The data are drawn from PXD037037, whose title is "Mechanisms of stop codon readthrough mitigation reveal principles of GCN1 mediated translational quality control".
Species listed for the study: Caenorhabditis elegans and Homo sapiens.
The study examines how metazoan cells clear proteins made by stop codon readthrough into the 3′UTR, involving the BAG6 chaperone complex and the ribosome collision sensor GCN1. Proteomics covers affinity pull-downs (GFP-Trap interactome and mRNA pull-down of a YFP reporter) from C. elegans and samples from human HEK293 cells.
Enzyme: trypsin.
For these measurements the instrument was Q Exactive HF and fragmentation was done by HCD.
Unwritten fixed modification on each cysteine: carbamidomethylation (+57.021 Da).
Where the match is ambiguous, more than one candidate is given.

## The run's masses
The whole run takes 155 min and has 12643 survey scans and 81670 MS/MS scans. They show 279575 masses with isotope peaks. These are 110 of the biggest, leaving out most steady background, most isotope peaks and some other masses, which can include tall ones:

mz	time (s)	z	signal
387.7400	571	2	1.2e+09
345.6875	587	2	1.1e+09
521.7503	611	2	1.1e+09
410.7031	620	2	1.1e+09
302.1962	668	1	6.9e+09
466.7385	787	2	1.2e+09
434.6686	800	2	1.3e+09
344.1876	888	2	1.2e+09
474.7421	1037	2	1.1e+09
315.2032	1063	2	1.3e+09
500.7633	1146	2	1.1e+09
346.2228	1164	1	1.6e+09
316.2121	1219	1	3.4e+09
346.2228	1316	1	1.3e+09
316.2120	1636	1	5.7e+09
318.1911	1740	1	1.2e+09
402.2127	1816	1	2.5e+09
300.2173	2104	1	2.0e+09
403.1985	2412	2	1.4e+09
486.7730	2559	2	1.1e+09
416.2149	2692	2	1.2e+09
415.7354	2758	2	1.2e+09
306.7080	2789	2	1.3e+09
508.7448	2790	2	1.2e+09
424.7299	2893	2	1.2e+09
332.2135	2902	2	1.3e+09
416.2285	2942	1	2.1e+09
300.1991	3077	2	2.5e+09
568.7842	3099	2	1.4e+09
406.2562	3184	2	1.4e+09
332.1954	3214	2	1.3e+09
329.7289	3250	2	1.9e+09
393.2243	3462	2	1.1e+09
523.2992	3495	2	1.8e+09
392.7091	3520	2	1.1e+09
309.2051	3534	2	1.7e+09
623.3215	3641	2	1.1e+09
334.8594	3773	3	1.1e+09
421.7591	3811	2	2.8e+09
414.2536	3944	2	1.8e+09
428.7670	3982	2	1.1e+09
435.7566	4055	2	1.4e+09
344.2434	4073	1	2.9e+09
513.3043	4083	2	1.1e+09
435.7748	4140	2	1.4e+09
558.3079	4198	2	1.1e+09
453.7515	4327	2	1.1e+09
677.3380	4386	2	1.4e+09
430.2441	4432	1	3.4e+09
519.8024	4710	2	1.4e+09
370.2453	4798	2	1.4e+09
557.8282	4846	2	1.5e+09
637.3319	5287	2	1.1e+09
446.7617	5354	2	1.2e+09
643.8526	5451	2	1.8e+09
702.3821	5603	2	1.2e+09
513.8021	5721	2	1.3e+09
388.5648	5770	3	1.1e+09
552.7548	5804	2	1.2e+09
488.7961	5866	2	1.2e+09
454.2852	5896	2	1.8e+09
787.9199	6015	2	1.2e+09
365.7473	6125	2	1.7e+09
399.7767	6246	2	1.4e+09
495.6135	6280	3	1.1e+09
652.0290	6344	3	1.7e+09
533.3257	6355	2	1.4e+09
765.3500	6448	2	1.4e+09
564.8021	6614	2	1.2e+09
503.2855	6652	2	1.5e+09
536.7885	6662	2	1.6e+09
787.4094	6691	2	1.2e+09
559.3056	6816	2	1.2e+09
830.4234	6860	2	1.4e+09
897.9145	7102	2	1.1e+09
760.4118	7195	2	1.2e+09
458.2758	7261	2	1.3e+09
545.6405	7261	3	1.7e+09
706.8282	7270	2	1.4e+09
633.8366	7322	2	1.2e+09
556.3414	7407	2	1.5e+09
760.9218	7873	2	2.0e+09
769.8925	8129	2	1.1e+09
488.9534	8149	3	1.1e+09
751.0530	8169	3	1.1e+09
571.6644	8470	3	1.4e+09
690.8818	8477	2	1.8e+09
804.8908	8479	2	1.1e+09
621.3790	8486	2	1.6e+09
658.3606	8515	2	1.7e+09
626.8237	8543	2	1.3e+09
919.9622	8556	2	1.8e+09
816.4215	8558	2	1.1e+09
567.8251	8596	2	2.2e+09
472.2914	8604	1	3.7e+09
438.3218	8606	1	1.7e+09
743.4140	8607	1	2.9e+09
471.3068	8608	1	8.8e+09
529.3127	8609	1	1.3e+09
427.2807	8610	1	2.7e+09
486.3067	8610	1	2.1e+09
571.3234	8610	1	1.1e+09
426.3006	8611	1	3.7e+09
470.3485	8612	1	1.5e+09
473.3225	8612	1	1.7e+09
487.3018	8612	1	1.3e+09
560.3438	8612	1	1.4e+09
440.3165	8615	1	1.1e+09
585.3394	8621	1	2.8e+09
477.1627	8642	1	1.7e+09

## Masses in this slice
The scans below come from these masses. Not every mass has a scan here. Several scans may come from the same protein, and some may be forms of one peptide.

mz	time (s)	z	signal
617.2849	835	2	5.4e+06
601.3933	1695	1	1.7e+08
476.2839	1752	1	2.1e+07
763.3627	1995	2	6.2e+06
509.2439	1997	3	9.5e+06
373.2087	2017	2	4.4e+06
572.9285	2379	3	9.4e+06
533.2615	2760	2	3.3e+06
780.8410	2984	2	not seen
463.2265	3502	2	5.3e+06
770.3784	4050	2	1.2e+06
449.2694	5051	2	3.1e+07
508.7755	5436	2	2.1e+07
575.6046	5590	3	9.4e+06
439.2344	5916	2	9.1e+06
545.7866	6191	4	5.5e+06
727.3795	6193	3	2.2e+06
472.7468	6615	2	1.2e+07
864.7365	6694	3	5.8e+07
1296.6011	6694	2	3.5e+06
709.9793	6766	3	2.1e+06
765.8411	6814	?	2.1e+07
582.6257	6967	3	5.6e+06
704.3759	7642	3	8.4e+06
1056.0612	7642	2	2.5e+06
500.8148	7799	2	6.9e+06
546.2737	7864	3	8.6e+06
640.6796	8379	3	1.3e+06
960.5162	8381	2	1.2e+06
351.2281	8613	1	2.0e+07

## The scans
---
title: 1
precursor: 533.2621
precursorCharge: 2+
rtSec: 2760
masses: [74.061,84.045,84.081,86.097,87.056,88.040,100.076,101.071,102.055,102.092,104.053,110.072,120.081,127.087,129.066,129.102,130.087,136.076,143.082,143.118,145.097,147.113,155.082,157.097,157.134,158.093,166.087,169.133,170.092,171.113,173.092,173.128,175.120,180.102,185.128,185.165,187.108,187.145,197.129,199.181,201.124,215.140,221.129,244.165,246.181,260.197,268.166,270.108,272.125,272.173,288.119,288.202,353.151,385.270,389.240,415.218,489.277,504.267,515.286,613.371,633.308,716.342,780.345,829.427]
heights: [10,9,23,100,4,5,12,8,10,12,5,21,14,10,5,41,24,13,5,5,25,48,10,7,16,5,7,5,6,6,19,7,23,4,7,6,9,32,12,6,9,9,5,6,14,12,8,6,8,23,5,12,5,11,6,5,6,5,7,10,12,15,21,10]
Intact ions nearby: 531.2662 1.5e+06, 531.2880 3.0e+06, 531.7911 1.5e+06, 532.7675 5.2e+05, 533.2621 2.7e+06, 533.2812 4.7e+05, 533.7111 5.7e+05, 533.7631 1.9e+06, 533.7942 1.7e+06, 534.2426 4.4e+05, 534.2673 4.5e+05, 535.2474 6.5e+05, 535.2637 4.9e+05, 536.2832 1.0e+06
Assignment: ATIM[+15.9949]EDELK [near certain]
Source protein: SURF6 homolog gldi-11 (gldi-11, Q23525)
Fragment ions: 74.061 is T immonium | 84.045 is E-H2O immonium | 84.081 is K-NH3 immonium | 86.097 is L/I immonium | 88.040 is D immonium | 102.055 is E immonium | 104.053 is M immonium | 129.102 is y_1-H2O+ | 130.087 is y_1-NH3+ | 145.097 is a_2+ | 147.113 is y_1+ | 155.082 is b_2-H2O+ | 173.092 is b_2+ | 260.197 is y_2+ | 268.166 is b_3-H2O+ | 389.240 is y_3+ | 504.267 is y_4+ | 633.308 is y_5+ | 716.342 is y_6-CH4SO+ | 780.345 is y_6+ | 829.427 is y_7-CH4SO+

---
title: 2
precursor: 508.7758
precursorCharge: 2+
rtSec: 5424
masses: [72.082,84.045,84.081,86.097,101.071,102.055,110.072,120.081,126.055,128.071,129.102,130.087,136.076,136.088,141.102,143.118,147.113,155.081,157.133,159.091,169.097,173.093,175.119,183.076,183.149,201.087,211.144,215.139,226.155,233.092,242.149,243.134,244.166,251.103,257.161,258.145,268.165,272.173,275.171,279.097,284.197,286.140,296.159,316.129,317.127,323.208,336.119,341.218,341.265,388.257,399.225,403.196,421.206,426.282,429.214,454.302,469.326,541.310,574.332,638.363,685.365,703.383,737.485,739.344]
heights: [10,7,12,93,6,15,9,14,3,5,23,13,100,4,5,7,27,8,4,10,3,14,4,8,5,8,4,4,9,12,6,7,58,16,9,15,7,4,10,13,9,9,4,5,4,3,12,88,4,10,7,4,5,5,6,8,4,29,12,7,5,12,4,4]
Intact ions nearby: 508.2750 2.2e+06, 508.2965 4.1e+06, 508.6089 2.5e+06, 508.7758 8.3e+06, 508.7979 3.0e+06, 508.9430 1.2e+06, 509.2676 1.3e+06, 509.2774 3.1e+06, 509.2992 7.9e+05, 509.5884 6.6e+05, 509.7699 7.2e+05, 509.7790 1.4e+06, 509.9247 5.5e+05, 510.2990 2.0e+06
Assignment: EAIEWLQK [near certain]
Source protein: Asparagine--tRNA ligase, cytoplasmic (nars-1, Q19722)
Fragment ions: 84.045 is E-H2O immonium | 84.081 is K-NH3 immonium | 86.097 is L/I immonium | 101.071 is Q immonium | 102.055 is a_1+ | 129.102 is y_1-H2O+ | 130.087 is y_1-NH3+ | 147.113 is y_1+ | 159.091 is W immonium | 173.093 is a_2+ | 183.076 is b_2-H2O+ | 201.087 is b_2+ | 257.161 is y_2-H2O+ | 258.145 is y_2-NH3+ | 275.171 is y_2+ | 296.159 is b_3-H2O+ | 388.257 is y_3+ | 429.214 is IEW internal | 574.332 is y_4+ | 685.365 is y_5-H2O+ | 703.383 is y_5+

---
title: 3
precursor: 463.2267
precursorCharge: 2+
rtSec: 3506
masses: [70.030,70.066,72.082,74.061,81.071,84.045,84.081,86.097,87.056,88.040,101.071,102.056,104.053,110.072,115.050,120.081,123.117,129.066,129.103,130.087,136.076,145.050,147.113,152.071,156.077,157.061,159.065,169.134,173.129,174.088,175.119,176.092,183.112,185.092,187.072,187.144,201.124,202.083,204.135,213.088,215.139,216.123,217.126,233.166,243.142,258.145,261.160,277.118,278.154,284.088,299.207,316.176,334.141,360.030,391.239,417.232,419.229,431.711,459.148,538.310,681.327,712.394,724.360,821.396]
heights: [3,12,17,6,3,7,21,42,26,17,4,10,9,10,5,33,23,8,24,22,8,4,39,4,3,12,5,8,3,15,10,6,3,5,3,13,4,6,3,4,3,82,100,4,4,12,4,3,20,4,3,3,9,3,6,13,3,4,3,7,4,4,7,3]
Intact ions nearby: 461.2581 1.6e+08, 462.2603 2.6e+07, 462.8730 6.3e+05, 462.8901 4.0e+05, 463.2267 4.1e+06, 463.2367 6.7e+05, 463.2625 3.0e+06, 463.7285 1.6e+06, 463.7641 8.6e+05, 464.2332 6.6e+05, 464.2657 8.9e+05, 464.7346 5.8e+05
Assignment: NSGEFLMK [near certain]
Source protein: Asparagine--tRNA ligase, cytoplasmic (nars-1, Q19722)
Fragment ions: 84.045 is E-H2O immonium | 84.081 is K-NH3 immonium | 86.097 is L/I immonium | 87.056 is a_1+ | 102.056 is E immonium | 104.053 is M immonium | 120.081 is F immonium | 129.103 is y_1-H2O+ | 130.087 is y_1-NH3+ | 147.113 is y_1+ | 174.088 is a_2+ | 202.083 is b_2+ | 278.154 is y_2+ | 334.141 is GEF internal | 391.239 is y_3+ | 538.310 is y_4+

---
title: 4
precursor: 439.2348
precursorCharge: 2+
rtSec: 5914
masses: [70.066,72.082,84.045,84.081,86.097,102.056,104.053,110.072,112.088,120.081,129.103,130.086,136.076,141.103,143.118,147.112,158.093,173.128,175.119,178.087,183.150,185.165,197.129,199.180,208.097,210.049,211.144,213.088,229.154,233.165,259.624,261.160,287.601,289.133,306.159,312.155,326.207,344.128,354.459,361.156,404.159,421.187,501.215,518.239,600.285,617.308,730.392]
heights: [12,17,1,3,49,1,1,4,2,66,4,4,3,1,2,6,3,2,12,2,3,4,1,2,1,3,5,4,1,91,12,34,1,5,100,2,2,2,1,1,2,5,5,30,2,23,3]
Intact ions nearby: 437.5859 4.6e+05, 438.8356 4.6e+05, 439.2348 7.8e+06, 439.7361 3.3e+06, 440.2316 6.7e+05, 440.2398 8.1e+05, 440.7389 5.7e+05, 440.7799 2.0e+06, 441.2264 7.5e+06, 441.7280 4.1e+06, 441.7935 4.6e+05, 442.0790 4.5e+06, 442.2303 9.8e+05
Assignment: FIVPDMR [near certain]
Source protein: Myosin-11 (nmy-1, Q20641)
Fragment ions: 70.066 is P immonium | 72.082 is V immonium | 86.097 is L/I immonium | 104.053 is M immonium | 112.088 is R-NH3 immonium | 120.081 is F immonium | 158.093 is y_1-NH3+ | 175.119 is y_1+ | 197.129 is VP internal | 213.088 is PD internal | 233.165 is a_2+ | 259.624 is y_4++ | 261.160 is b_2+ | 289.133 is y_2-NH3+ | 306.159 is y_2+ | 312.155 is VPD internal | 344.128 is PDM internal | 404.159 is y_3-NH3+ | 421.187 is y_3+ | 501.215 is y_4-NH3+ | 518.239 is y_4+ | 600.285 is y_5-NH3+ | 617.308 is y_5+ | 730.392 is y_6+

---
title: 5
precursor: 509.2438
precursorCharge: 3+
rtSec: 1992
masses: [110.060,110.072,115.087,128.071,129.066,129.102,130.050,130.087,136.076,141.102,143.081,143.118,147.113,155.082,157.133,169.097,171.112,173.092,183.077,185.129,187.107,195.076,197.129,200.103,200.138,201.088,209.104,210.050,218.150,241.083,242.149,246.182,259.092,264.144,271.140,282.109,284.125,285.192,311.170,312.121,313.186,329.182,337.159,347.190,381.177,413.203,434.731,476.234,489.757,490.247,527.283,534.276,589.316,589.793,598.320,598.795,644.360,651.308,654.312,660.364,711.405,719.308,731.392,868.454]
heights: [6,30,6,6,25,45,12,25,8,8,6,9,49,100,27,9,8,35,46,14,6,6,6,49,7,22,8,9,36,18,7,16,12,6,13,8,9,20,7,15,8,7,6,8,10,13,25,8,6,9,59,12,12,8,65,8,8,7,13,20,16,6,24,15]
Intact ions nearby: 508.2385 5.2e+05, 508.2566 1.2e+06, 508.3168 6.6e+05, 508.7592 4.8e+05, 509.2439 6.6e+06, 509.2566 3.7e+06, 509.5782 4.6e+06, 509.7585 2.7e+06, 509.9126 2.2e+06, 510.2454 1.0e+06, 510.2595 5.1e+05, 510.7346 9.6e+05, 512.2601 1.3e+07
Assignment: EAEEAQHAALEEAK [near certain]
Source protein: Asparagine--tRNA ligase, cytoplasmic (nars-1, Q19722)
Fragment ions: 110.072 is H immonium | 129.102 is y_1-H2O+ | 130.087 is y_1-NH3+ | 147.113 is y_1+ | 173.092 is a_2+ | 183.077 is b_2-H2O+ | 200.138 is y_2-H2O+ | 201.088 is b_2+ | 218.150 is y_2+ | 312.121 is b_3-H2O+ | 329.182 is y_3-H2O+ | 337.159 is AQH internal | 347.190 is y_3+ | 434.731 is y_8++ | 476.234 is y_4+ | 489.757 is y_9-H2O++ | 490.247 is y_9-NH3++ | 534.276 is y_10++ | 589.316 is y_5+ | 589.793 is y_11-H2O++ | 598.795 is y_11++ | 654.312 is y_12-H2O++ | 660.364 is y_6+ | 731.392 is y_7+ | 868.454 is y_8+

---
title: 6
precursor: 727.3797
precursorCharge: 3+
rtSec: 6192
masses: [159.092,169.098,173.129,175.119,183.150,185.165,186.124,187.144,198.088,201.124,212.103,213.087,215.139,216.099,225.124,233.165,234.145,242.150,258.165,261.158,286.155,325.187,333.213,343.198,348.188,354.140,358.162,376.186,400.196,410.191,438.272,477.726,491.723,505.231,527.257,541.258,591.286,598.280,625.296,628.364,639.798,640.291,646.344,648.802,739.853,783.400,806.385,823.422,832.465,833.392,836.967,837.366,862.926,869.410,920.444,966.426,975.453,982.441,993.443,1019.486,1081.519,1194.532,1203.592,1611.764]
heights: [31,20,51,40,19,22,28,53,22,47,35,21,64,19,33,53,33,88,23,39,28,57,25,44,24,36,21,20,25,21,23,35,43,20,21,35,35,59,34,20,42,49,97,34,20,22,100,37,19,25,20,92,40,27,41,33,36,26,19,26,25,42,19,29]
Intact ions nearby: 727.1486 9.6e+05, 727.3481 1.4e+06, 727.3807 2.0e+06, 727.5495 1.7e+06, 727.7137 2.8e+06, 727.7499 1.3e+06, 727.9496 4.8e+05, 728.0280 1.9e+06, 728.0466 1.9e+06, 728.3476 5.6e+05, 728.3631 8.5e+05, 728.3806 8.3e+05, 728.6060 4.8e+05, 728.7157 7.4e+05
Assignment: IQTILPSSHCIFHPTDVSK [near certain]
Source protein: NOT2/NOT3/NOT5 C-terminal domain-containing protein (tag-153, H2L031)
Fragment ions: 225.124 is b_2-NH3+ | 234.145 is y_2+ | 242.150 is b_2+ | 325.187 is b_3-H2O+ | 333.213 is y_3+ | 343.198 is b_3+ | 438.272 is b_4-H2O+ | 646.344 is y_6+ | 783.400 is y_7+ | 806.385 is y_14++ | 862.926 is y_15++ | 1203.592 is y_10+ | 1611.764 is y_14+

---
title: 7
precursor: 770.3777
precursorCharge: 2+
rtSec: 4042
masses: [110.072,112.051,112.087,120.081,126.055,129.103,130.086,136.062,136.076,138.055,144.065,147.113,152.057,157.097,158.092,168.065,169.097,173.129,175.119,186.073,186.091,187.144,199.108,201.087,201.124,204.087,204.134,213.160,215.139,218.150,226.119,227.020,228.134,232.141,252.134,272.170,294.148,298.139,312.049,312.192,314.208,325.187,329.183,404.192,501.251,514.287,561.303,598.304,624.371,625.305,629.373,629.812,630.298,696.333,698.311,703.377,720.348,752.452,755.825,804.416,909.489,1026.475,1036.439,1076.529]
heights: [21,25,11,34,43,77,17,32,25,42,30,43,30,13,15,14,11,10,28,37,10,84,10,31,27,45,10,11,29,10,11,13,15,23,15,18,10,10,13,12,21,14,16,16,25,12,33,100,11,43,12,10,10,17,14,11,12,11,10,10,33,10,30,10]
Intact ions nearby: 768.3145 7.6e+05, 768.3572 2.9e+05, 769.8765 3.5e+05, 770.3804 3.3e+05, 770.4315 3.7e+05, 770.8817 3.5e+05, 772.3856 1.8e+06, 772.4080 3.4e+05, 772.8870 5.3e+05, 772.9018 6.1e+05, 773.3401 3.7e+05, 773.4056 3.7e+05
Assignment: TINANSATAAPSFM[+15.9949]K [near certain]
Source protein: NOT2/NOT3/NOT5 C-terminal domain-containing protein (tag-153, H2L031)
Fragment ions: 120.081 is F immonium | 129.103 is y_1-H2O+ | 130.086 is y_1-NH3+ | 147.113 is y_1+ | 187.144 is a_2+ | 215.139 is b_2+ | 294.148 is y_2+ | 329.183 is b_3+ | 561.303 is y_5-CH4SO+ | 625.305 is y_5+ | 696.333 is y_6+ | 703.377 is y_7-CH4SO+ | 1026.475 is y_10+ | 1076.529 is y_11-CH4SO+

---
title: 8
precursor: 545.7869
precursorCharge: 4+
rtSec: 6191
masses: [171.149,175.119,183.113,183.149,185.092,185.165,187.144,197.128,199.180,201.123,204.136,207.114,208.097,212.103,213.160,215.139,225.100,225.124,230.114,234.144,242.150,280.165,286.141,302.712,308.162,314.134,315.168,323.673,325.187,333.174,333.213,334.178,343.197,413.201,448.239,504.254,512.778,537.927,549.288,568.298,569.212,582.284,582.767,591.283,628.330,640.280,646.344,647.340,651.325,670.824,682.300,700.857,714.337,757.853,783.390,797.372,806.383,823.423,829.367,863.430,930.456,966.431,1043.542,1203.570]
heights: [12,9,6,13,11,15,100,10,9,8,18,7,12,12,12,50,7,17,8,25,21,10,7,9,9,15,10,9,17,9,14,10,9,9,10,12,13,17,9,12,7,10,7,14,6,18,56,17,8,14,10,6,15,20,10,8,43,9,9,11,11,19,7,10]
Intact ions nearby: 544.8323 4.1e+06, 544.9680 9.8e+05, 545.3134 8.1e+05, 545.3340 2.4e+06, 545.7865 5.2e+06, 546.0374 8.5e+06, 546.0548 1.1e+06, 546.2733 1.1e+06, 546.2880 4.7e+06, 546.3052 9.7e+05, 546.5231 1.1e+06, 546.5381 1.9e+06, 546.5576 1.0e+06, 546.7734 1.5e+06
The same neutral mass as scan 6, in a different charge state and at about the same time. Shared peaks include scan 6's b_2+, b_3+, y_2+, y_3+, y_6+, y_7+, y_10+ and y_14++.
Assignment: IQTILPSSHCIFHPTDVSK [near certain]
Source protein: NOT2/NOT3/NOT5 C-terminal domain-containing protein (tag-153, H2L031)
Fragment ions: 225.124 is b_2-NH3+ | 234.144 is y_2+ | 242.150 is b_2+ | 314.134 is PTD internal | 323.673 is y_6++ | 325.187 is b_3-H2O+ | 333.213 is y_3+ | 343.197 is b_3+ | 413.201 is PTDV internal | 448.239 is y_4+ | 537.927 is y_14+++ | 549.288 is y_5+ | 569.212 is PSSHC internal | 628.330 is y_6-H2O+ | 646.344 is y_6+ | 670.824 is y_11++ | 682.300 is PSSHCI internal | 714.337 is y_12++ | 757.853 is y_13++ | 783.390 is y_7+ | 797.372 is y_14-H2O++ | 806.383 is y_14++ | 930.456 is y_8+ | 1043.542 is y_9+ | 1203.570 is y_10+

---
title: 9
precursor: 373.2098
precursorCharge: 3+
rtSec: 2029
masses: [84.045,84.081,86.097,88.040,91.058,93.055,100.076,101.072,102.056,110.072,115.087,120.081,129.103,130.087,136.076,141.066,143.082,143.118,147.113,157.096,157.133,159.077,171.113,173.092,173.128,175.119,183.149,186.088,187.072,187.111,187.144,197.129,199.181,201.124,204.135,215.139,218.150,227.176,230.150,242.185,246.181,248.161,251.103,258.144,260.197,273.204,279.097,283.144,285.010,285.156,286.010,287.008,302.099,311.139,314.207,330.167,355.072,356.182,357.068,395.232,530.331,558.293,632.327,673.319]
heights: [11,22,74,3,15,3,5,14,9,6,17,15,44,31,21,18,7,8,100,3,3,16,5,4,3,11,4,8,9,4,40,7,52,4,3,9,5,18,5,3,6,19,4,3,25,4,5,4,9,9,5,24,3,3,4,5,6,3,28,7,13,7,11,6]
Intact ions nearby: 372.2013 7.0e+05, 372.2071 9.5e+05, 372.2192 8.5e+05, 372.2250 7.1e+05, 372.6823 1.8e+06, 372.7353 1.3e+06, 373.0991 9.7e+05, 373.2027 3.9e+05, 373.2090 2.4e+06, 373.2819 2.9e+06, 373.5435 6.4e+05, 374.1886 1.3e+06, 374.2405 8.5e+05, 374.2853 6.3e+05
Assignment: unknown

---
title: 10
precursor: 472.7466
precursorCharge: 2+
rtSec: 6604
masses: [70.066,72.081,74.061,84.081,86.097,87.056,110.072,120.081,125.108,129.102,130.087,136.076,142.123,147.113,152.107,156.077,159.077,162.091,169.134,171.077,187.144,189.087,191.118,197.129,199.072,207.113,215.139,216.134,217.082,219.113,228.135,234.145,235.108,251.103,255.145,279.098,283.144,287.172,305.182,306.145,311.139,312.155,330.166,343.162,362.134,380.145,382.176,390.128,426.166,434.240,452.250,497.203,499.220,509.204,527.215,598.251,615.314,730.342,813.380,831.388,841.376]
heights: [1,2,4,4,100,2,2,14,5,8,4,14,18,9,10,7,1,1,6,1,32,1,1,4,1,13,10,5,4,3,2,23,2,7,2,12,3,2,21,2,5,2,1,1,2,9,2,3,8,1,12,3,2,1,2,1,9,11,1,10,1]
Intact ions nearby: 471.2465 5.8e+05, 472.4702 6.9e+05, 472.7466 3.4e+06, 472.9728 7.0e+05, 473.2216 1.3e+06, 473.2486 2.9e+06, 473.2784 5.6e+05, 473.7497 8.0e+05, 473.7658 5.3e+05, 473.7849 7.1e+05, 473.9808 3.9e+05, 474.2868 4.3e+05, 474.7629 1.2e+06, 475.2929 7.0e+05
Assignment: SFNLDIVH [very likely]
Source protein: Epimerase domain-containing protein (perm-1, Q22090)
Fragment ions: 72.081 is V immonium | 86.097 is L/I immonium | 87.056 is N immonium | 110.072 is H immonium | 120.081 is F immonium | 156.077 is y_1+ | 207.113 is a_2+ | 235.108 is b_2+ | 255.145 is y_2+ | 343.162 is NLD internal

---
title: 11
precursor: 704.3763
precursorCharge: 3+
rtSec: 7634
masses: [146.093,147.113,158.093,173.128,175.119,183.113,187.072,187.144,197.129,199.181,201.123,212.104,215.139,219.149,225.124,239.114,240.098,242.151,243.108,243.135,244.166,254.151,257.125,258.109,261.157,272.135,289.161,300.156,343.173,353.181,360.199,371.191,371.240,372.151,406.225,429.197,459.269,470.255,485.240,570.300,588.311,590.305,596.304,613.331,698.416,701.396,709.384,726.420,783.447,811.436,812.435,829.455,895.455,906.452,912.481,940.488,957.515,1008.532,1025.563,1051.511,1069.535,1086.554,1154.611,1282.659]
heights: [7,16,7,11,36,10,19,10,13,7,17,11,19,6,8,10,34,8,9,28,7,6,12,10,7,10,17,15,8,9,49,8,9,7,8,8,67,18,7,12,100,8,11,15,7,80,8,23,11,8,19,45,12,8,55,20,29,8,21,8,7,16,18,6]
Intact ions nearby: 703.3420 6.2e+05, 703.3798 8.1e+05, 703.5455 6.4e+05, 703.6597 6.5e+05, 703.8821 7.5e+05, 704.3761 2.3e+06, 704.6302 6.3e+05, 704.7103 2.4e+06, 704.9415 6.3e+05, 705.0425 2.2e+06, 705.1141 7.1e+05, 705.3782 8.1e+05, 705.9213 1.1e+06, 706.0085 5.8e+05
Assignment: KIENQIGELEQQLEVANR [near certain]
Source protein: Myosin-11 (nmy-1, Q20641)
Fragment ions: 158.093 is y_1-NH3+ | 175.119 is y_1+ | 187.072 is GE internal | 215.139 is IE-CO internal | 225.124 is IE-H2O internal | 240.098 is EQ-H2O internal | 242.151 is QI internal | 243.108 is NQ internal | 243.135 is IE internal | 257.125 is QQ internal | 258.109 is EQ internal | 272.135 is y_2-NH3+ | 289.161 is y_2+ | 300.156 is IGE internal | 343.173 is y_3-NH3+ | 353.181 is LEQ-H2O internal | 360.199 is y_3+ | 371.191 is LEQ internal | 372.151 is ENQ internal | 406.225 is y_7-H2O++ | 429.197 is GELE internal | 459.269 is y_4+ | 470.255 is y_8-H2O++ | 485.240 is IENQ internal | 570.300 is y_5-H2O+ | 588.311 is y_5+ | 596.304 is b_5-NH3+ | 613.331 is b_5+ | 698.416 is a_6+ | 701.396 is y_6+ | 709.384 is b_6-NH3+ | 726.420 is b_6+ | 783.447 is b_7+ | 811.436 is y_7-H2O+ | 812.435 is y_7-NH3+ | 829.455 is y_7+ | 895.455 is b_8-NH3+ | 912.481 is b_8+ | 940.488 is y_8-NH3+ | 957.515 is y_8+ | 1008.532 is b_9-NH3+ | 1025.563 is b_9+ | 1069.535 is y_9-NH3+ | 1086.554 is y_9+ | 1154.611 is b_10+ | 1282.659 is b_11+

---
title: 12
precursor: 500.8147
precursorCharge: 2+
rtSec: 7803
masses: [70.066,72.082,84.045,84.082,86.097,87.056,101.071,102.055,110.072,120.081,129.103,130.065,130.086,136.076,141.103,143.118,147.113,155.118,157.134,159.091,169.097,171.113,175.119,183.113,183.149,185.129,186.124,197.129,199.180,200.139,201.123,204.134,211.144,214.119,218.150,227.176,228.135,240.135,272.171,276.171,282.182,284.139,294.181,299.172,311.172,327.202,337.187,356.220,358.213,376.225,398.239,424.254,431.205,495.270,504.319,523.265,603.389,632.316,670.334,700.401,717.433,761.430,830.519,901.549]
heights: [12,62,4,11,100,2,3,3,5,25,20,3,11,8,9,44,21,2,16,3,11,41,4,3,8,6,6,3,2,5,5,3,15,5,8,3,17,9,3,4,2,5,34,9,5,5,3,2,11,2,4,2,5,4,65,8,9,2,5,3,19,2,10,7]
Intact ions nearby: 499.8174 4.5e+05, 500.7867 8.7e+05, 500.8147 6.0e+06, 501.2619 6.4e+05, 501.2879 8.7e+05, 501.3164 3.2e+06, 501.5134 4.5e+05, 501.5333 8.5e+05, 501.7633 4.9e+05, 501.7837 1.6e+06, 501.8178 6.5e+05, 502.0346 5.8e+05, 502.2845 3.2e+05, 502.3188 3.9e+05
Assignment: VAINVPIFK [near certain]
Source protein: Glutamate--cysteine ligase (gcs-1, Q20117)
Fragment ions: 70.066 is P immonium | 72.082 is V immonium | 84.082 is K-NH3 immonium | 86.097 is L/I immonium | 87.056 is N immonium | 120.081 is F immonium | 129.103 is y_1-H2O+ | 130.086 is y_1-NH3+ | 143.118 is a_2+ | 147.113 is y_1+ | 157.134 is AI-CO internal | 171.113 is b_2+ | 183.149 is PI-CO internal | 185.129 is AI internal | 186.124 is NV-CO internal | 197.129 is VP internal | 200.139 is IN-CO internal | 211.144 is PI internal | 214.119 is NV internal | 228.135 is IN internal | 276.171 is y_2-H2O+ | 294.181 is y_2+ | 299.172 is AIN internal | 311.172 is NVP internal | 327.202 is INV internal | 358.213 is PIF internal | 398.239 is b_4+ | 424.254 is INVP internal | 504.319 is y_4+ | 603.389 is y_5+ | 700.401 is y_6-NH3+ | 717.433 is y_6+ | 830.519 is y_7+ | 901.549 is y_8+

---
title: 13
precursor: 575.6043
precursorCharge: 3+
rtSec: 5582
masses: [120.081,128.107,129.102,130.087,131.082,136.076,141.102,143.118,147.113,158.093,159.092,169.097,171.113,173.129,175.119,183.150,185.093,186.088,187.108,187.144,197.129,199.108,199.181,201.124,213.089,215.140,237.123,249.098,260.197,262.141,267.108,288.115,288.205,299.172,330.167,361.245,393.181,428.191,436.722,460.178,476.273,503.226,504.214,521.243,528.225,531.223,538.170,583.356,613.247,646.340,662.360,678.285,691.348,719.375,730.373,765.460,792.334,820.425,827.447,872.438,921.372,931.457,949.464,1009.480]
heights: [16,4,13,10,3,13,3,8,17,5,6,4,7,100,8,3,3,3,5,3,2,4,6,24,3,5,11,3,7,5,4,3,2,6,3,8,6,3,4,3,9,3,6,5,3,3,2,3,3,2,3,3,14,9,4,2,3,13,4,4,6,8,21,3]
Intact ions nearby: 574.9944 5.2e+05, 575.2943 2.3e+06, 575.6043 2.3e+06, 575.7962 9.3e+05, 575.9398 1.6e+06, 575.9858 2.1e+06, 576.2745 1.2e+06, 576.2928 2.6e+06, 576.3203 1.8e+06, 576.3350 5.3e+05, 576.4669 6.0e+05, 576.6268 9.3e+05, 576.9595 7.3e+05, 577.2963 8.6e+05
Assignment: TYEHFNEIGIQMDK [near certain]
Source protein: NADPH--cytochrome P450 reductase (emb-8, Q09590)
Fragment ions: 120.081 is F immonium | 129.102 is y_1-H2O+ | 130.087 is y_1-NH3+ | 136.076 is Y immonium | 147.113 is y_1+ | 237.123 is a_2+ | 262.141 is y_2+ | 299.172 is GIQ internal | 393.181 is y_3+ | 503.226 is y_4-H2O+ | 504.214 is y_4-NH3+ | 521.243 is y_4+ | 528.225 is EHFN internal | 531.223 is b_4+ | 678.285 is b_5+ | 691.348 is y_6+ | 792.334 is b_6+ | 921.372 is b_7+

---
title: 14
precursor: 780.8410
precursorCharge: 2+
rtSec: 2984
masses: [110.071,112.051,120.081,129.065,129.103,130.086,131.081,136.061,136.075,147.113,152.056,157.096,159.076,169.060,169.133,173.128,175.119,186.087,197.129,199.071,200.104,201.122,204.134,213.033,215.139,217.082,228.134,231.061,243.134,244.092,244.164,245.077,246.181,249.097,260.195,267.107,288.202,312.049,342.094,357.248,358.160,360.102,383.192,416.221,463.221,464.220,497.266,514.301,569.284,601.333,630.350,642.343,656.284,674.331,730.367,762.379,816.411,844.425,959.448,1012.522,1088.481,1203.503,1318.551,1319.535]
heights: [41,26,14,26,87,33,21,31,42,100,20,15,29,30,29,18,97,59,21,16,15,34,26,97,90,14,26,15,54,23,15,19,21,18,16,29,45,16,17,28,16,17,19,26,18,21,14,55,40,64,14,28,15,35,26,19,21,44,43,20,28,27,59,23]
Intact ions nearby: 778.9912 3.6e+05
Assignment: LEDDEDNESPEIR [near certain]
Source protein: SURF6 homolog gldi-11 (gldi-11, Q23525)
Fragment ions: 175.119 is y_1+ | 215.139 is a_2+ | 243.134 is b_2+ | 288.202 is y_2+ | 342.094 is EDD-H2O internal | 358.160 is b_3+ | 360.102 is EDD internal | 497.266 is y_4-NH3+ | 514.301 is y_4+ | 601.333 is y_5+ | 730.367 is y_6+ | 844.425 is y_7+ | 959.448 is y_8+ | 1088.481 is y_9+ | 1203.503 is y_10+ | 1318.551 is y_11+

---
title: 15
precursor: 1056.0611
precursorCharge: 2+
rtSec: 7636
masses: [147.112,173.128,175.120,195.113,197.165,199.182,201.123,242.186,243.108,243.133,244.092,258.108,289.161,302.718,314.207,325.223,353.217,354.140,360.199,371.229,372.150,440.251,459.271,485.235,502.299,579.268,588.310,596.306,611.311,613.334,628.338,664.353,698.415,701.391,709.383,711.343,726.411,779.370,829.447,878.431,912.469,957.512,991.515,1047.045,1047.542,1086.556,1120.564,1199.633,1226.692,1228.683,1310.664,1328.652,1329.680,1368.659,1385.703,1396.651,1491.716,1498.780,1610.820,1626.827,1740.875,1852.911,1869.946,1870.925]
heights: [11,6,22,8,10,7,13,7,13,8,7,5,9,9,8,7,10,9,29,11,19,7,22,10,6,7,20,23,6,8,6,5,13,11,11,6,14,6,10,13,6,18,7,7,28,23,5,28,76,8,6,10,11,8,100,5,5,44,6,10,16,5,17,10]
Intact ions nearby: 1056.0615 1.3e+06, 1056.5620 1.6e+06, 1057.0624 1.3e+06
The same neutral mass as scan 11, at another charge and at about the same time. Recurring here: scan 11's y_2+, y_3+, y_4+, y_5+, y_6+, y_7+, y_8+ and y_9+.
Assignment: KIENQIGELEQQLEVANR [near certain]
Source protein: Myosin-11 (nmy-1, Q20641)
Fragment ions: 175.120 is y_1+ | 242.186 is b_2+ | 243.108 is NQ internal | 243.133 is IE internal | 244.092 is EN internal | 258.108 is EQ internal | 289.161 is y_2+ | 353.217 is b_3-H2O+ | 354.140 is ENQ-H2O internal | 360.199 is y_3+ | 371.229 is b_3+ | 372.150 is ENQ internal | 459.271 is y_4+ | 485.235 is IENQ internal | 588.310 is y_5+ | 596.306 is b_5-NH3+ | 613.334 is b_5+ | 698.415 is a_6+ | 701.391 is y_6+ | 709.383 is b_6-NH3+ | 726.411 is b_6+ | 829.447 is y_7+ | 912.469 is b_8+ | 957.512 is y_8+ | 1047.045 is prec-H2O++ | 1047.542 is prec-NH3++ | 1086.556 is y_9+ | 1199.633 is y_10+ | 1310.664 is y_11-H2O+ | 1368.659 is y_12-NH3+ | 1385.703 is y_12+ | 1498.780 is y_13+ | 1626.827 is y_14+ | 1740.875 is y_15+ | 1852.911 is y_16-NH3+ | 1869.946 is y_16+

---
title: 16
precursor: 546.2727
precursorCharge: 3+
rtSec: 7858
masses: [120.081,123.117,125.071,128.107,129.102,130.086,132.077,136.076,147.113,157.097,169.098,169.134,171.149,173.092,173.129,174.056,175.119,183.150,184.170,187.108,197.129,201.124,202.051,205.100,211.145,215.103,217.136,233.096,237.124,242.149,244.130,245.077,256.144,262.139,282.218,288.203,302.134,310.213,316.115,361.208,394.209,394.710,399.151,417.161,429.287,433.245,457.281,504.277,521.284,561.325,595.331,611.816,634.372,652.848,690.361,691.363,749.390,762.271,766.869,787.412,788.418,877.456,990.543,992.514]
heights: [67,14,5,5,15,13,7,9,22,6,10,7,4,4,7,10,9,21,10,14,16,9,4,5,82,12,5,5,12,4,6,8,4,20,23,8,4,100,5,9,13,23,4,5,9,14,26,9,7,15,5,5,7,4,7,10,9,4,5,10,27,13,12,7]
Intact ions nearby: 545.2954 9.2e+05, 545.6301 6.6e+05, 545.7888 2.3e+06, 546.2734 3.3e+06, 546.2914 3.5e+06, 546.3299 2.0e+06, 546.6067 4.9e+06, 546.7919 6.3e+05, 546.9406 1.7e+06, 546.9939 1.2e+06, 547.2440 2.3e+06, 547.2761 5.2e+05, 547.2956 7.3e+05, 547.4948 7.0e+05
Assignment: VDEATMLQDLMSRK [very likely]
Source protein: Myosin-11 (nmy-1, Q20641)
Fragment ions: 129.102 is y_1-H2O+ | 130.086 is y_1-NH3+ | 147.113 is y_1+ | 187.108 is a_2+ | 215.103 is b_2+ | 521.284 is y_4+ | 611.816 is y_10++ | 634.372 is y_5+ | 749.390 is y_6+ | 877.456 is y_7+ | 990.543 is y_8+

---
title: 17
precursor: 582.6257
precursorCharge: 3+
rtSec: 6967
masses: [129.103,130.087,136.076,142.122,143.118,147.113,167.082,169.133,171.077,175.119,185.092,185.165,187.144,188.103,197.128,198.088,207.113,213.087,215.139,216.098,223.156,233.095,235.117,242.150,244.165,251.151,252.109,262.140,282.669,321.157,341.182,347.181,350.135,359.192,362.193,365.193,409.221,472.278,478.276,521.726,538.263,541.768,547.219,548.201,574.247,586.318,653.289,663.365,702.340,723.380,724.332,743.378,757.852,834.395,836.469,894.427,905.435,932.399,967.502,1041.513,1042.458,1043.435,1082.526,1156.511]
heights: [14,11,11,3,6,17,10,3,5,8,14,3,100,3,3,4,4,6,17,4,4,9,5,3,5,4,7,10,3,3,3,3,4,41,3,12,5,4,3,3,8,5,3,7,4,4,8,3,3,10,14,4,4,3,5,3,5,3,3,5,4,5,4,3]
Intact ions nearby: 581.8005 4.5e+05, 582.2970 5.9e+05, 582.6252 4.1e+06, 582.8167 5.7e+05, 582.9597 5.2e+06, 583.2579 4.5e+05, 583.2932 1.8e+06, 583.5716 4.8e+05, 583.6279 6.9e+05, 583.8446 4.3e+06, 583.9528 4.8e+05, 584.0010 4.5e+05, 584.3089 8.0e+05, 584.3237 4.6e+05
Assignment: TLQSSFDMLHNIPDK [near certain]
Source protein: NOT2/NOT3/NOT5 C-terminal domain-containing protein (tag-153, H2L031)
Fragment ions: 129.103 is y_1-H2O+ | 130.087 is y_1-NH3+ | 147.113 is y_1+ | 185.092 is PD-CO internal | 187.144 is a_2+ | 188.103 is QS-CO internal | 197.128 is b_2-H2O+ | 198.088 is QS-H2O internal | 213.087 is PD internal | 215.139 is b_2+ | 216.098 is QS internal | 223.156 is LH-CO internal | 242.150 is LQ internal | 251.151 is LH internal | 252.109 is HN internal | 262.140 is y_2+ | 341.182 is y_3-H2O+ | 350.135 is SFD internal | 359.192 is y_3+ | 362.193 is y_6++ | 365.193 is LHN internal | 472.278 is y_4+ | 478.276 is LHNI internal | 541.768 is y_9++ | 586.318 is y_5+ | 702.340 is y_12++ | 723.380 is y_6+ | 757.852 is y_13-NH3++ | 836.469 is y_7+ | 967.502 is y_8+ | 1082.526 is y_9+

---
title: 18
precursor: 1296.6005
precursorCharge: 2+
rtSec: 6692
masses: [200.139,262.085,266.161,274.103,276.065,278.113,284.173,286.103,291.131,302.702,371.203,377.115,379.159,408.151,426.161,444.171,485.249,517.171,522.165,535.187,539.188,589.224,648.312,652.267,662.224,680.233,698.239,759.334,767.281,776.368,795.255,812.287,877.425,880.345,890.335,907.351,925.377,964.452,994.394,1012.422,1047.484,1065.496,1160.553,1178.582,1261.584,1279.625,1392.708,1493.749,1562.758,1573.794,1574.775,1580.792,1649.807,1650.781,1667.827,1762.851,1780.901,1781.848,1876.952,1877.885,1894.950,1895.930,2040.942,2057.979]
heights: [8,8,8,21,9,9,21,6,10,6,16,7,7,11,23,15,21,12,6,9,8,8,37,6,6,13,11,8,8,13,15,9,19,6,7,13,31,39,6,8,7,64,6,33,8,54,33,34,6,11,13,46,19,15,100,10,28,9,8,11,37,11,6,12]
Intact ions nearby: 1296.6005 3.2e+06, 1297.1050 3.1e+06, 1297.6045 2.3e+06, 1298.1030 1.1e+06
Assignment: SADCTYNLSSTLTLTSTQYNSHK [near certain]
Fragment ions: 262.085 is CT internal | 266.161 is y_2-H2O+ | 274.103 is b_3+ | 276.065 is DC internal | 278.113 is YN internal | 284.173 is y_2+ | 371.203 is y_3+ | 377.115 is DCT internal | 379.159 is TYN internal | 485.249 is y_4+ | 517.171 is b_5-H2O+ | 535.187 is b_5+ | 539.188 is CTYN internal | 648.312 is y_5+ | 680.233 is b_6-H2O+ | 698.239 is b_6+ | 759.334 is y_6-NH3+ | 776.368 is y_6+ | 795.255 is b_7-NH3+ | 812.287 is b_7+ | 877.425 is y_7+ | 907.351 is b_8-H2O+ | 925.377 is b_8+ | 964.452 is y_8+ | 994.394 is b_9-H2O+ | 1012.422 is b_9+ | 1047.484 is y_9-H2O+ | 1065.496 is y_9+ | 1160.553 is y_10-H2O+ | 1178.582 is y_10+ | 1279.625 is y_11+ | 1392.708 is y_12+ | 1493.749 is y_13+ | 1562.758 is y_14-H2O+ | 1580.792 is y_14+ | 1649.807 is y_15-H2O+ | 1650.781 is y_15-NH3+ | 1667.827 is y_15+ | 1780.901 is y_16+ | 1876.952 is y_17-H2O+ | 1894.950 is y_17+ | 2057.979 is y_18+

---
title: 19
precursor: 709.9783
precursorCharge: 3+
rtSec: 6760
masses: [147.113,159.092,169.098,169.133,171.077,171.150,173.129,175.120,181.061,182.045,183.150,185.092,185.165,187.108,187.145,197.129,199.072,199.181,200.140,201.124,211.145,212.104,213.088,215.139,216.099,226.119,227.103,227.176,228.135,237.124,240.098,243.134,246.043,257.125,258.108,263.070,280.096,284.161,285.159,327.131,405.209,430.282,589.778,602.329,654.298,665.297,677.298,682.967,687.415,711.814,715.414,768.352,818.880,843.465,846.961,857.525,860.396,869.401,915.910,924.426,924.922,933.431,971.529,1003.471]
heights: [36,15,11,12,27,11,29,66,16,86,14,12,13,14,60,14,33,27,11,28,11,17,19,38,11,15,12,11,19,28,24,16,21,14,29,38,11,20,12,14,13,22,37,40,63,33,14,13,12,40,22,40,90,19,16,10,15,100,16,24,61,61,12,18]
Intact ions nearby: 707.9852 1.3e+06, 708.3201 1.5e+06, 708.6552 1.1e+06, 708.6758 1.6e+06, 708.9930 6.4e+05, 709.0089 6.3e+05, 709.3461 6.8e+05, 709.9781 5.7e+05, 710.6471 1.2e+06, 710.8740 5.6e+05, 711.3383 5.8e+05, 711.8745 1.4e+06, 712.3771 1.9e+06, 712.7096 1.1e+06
Assignment: DM[+15.9949]QTTIDELREDMETER [near certain]
Source protein: Myosin-11 (nmy-1, Q20641)
Fragment ions: 175.120 is y_1+ | 199.072 is b_2-CH4SO+ | 263.070 is b_2+ | 327.131 is b_3-CH4SO+ | 405.209 is y_3+ | 589.778 is y_9++ | 654.298 is y_10++ | 665.297 is y_5+ | 711.814 is y_11++ | 768.352 is y_12++ | 818.880 is y_13++ | 860.396 is y_14-H2O++ | 869.401 is y_14++ | 924.426 is y_15-H2O++ | 924.922 is y_15-NH3++ | 933.431 is y_15++

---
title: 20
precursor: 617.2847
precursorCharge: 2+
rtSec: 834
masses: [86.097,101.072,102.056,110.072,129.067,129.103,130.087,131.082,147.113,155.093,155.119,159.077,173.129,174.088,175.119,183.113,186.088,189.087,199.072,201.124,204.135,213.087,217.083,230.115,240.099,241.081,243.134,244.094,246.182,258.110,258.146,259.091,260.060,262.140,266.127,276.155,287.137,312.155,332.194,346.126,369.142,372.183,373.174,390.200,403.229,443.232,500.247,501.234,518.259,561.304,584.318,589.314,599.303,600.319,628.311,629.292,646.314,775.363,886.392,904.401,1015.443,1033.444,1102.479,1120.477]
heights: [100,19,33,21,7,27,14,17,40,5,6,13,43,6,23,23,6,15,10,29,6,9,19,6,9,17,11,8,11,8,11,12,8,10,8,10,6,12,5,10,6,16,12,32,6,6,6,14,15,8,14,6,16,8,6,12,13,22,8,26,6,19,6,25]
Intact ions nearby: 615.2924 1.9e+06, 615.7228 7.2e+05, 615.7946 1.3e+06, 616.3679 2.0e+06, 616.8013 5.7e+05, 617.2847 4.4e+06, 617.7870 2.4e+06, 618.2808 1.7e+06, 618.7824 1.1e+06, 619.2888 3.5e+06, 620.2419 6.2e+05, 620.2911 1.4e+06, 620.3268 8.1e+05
Assignment: LSEEEQQNEK [near certain]
Source protein: Myosin-11 (nmy-1, Q20641)
Fragment ions: 86.097 is L/I immonium | 101.072 is Q immonium | 102.056 is E immonium | 129.103 is y_1-H2O+ | 130.087 is y_1-NH3+ | 147.113 is y_1+ | 173.129 is a_2+ | 183.113 is b_2-H2O+ | 189.087 is SE-CO internal | 199.072 is SE-H2O internal | 201.124 is b_2+ | 217.083 is SE internal | 230.115 is EQ-CO internal | 240.099 is EQ-H2O internal | 241.081 is EE-H2O internal | 244.094 is NE internal | 258.110 is EQ internal | 258.146 is y_2-H2O+ | 259.091 is EE internal | 276.155 is y_2+ | 312.155 is b_3-H2O+ | 346.126 is SEE internal | 373.174 is y_3-NH3+ | 390.200 is y_3+ | 500.247 is y_4-H2O+ | 501.234 is y_4-NH3+ | 518.259 is y_4+ | 628.311 is y_5-H2O+ | 629.292 is y_5-NH3+ | 646.314 is y_5+ | 775.363 is y_6+ | 886.392 is y_7-H2O+ | 904.401 is y_7+ | 1015.443 is y_8-H2O+ | 1033.444 is y_8+ | 1120.477 is y_9+

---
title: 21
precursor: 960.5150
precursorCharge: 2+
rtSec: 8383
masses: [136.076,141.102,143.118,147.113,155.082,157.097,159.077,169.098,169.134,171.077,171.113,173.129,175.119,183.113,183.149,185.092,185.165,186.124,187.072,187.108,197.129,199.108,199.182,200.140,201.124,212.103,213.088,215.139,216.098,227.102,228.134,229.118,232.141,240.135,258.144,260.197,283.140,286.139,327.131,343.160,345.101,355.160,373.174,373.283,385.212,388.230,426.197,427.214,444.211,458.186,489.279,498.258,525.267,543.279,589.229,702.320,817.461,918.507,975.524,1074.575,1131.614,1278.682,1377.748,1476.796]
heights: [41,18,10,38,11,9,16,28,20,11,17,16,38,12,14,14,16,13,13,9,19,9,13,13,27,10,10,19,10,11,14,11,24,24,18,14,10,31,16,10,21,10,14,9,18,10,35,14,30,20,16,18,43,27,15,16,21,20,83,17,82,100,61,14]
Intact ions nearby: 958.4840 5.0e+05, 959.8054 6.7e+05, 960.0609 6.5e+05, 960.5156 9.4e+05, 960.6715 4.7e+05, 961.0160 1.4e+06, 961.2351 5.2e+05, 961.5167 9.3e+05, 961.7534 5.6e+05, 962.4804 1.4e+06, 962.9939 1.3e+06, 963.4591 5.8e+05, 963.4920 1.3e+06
Assignment: GTVDAVVFGVGTGGTITGVGR [near certain]
Source protein: Cysteine synthase 1 (cysl-1, Q93244)
Fragment ions: 143.118 is AV-CO internal | 157.097 is GV internal | 159.077 is b_2+ | 171.113 is AV internal | 173.129 is TV-CO internal | 175.119 is y_1+ | 183.113 is TV-H2O internal | 187.072 is DA internal | 197.129 is TI-H2O internal | 201.124 is TV internal | 215.139 is TI internal | 216.098 is GTG internal | 232.141 is y_2+ | 240.135 is b_3-H2O+ | 258.144 is b_3+ | 286.139 is VDA internal | 355.160 is b_4-H2O+ | 373.174 is b_4+ | 385.212 is VDAV internal | 388.230 is y_4+ | 426.197 is b_5-H2O+ | 444.211 is b_5+ | 489.279 is y_5+ | 525.267 is b_6-H2O+ | 543.279 is b_6+ | 817.461 is y_9+ | 918.507 is y_10+ | 975.524 is y_11+ | 1131.614 is y_13+ | 1278.682 is y_14+ | 1377.748 is y_15+

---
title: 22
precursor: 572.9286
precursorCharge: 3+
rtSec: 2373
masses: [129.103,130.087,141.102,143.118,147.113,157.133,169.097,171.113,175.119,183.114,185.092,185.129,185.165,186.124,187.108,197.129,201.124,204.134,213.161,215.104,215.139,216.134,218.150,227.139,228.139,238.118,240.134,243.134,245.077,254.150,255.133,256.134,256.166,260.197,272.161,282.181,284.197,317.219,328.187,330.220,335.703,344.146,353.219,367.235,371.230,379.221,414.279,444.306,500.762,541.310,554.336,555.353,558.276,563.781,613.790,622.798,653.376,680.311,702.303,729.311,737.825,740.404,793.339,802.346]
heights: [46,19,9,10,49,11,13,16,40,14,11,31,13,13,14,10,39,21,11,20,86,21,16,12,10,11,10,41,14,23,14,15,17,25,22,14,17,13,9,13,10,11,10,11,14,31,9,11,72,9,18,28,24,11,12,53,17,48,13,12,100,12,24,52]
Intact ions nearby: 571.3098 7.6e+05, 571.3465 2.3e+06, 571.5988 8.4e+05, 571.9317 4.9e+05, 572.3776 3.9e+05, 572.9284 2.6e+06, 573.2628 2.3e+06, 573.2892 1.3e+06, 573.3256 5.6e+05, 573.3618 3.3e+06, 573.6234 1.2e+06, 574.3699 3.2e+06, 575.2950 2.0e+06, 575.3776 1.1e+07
Against scan 14, this peptide measures about 156.10 Da heavier. Recurring here: scan 14's b_2+ and y_1+. Shifted by that mass: scan 14's y_2+ to 444.306 (y_3+ here).
Assignment: LEDDEDNESPEIRR [near certain]
Source protein: SURF6 homolog gldi-11 (gldi-11, Q23525)
Fragment ions: 175.119 is y_1+ | 185.092 is SP internal | 215.139 is a_2+ | 243.134 is b_2+ | 245.077 is ED internal | 335.703 is y_5++ | 379.221 is y_6++ | 444.306 is y_3+ | 500.762 is y_8++ | 558.276 is y_9++ | 613.790 is y_10-H2O++ | 622.798 is y_10++ | 653.376 is y_5-NH3+ | 680.311 is y_11++ | 729.311 is y_12-NH3++ | 737.825 is y_12++ | 740.404 is y_6-NH3+ | 793.339 is y_13-H2O++ | 802.346 is y_13++

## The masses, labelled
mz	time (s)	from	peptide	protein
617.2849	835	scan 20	LSEEEQQNEK	nmy-1
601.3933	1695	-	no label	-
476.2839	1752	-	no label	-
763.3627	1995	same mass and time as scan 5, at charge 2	EAEEAQHAALEEAK	nars-1
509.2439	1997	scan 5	EAEEAQHAALEEAK	nars-1
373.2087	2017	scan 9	no label	-
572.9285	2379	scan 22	LEDDEDNESPEIRR	gldi-11
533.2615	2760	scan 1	ATIM[+15.9949]EDELK	gldi-11
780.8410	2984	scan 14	LEDDEDNESPEIR	gldi-11
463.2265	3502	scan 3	NSGEFLMK	nars-1
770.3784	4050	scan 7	TINANSATAAPSFM[+15.9949]K	tag-153
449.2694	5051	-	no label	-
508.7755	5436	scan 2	EAIEWLQK	nars-1
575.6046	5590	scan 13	TYEHFNEIGIQMDK	emb-8
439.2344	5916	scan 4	FIVPDMR	nmy-1
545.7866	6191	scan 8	IQTILPSSHCIFHPTDVSK	tag-153
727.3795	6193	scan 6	IQTILPSSHCIFHPTDVSK	tag-153
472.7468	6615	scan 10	SFNLDIVH	perm-1
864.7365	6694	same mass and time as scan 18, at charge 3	SADCTYNLSSTLTLTSTQYNSHK	-
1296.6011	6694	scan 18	SADCTYNLSSTLTLTSTQYNSHK	-
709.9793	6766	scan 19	DM[+15.9949]QTTIDELREDMETER	nmy-1
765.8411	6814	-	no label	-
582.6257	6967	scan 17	TLQSSFDMLHNIPDK	tag-153
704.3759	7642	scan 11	KIENQIGELEQQLEVANR	nmy-1
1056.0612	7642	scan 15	KIENQIGELEQQLEVANR	nmy-1
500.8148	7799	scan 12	VAINVPIFK	gcs-1
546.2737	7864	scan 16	VDEATMLQDLMSRK	nmy-1
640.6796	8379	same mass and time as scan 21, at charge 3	GTVDAVVFGVGTGGTITGVGR	cysl-1
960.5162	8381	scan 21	GTVDAVVFGVGTGGTITGVGR	cysl-1
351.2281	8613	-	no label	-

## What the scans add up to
- Scans 1, 14 and 22: 3 peptides of SURF6 homolog gldi-11 (gldi-11, Q23525). These scans cover residues 221-234 and 382-390 of its 472 residues.
- Scans 2, 3 and 5: 3 peptides of Asparagine--tRNA ligase, cytoplasmic (nars-1, Q19722). These scans cover residues 35-42, 82-95 and 392-399 of its 545 residues.
- Scans 4, 11, 15, 16, 19 and 20: 5 peptides of Myosin-11 (nmy-1, Q20641). These scans cover residues 567-573, 930-939, 1114-1130, 1158-1171 and 1618-1635 of its 1963 residues.
- Scans 6, 7, 8 and 17: 3 peptides of NOT2/NOT3/NOT5 C-terminal domain-containing protein (tag-153, H2L031). These scans cover residues 243-257, 334-352 and 470-484 of its 733 residues.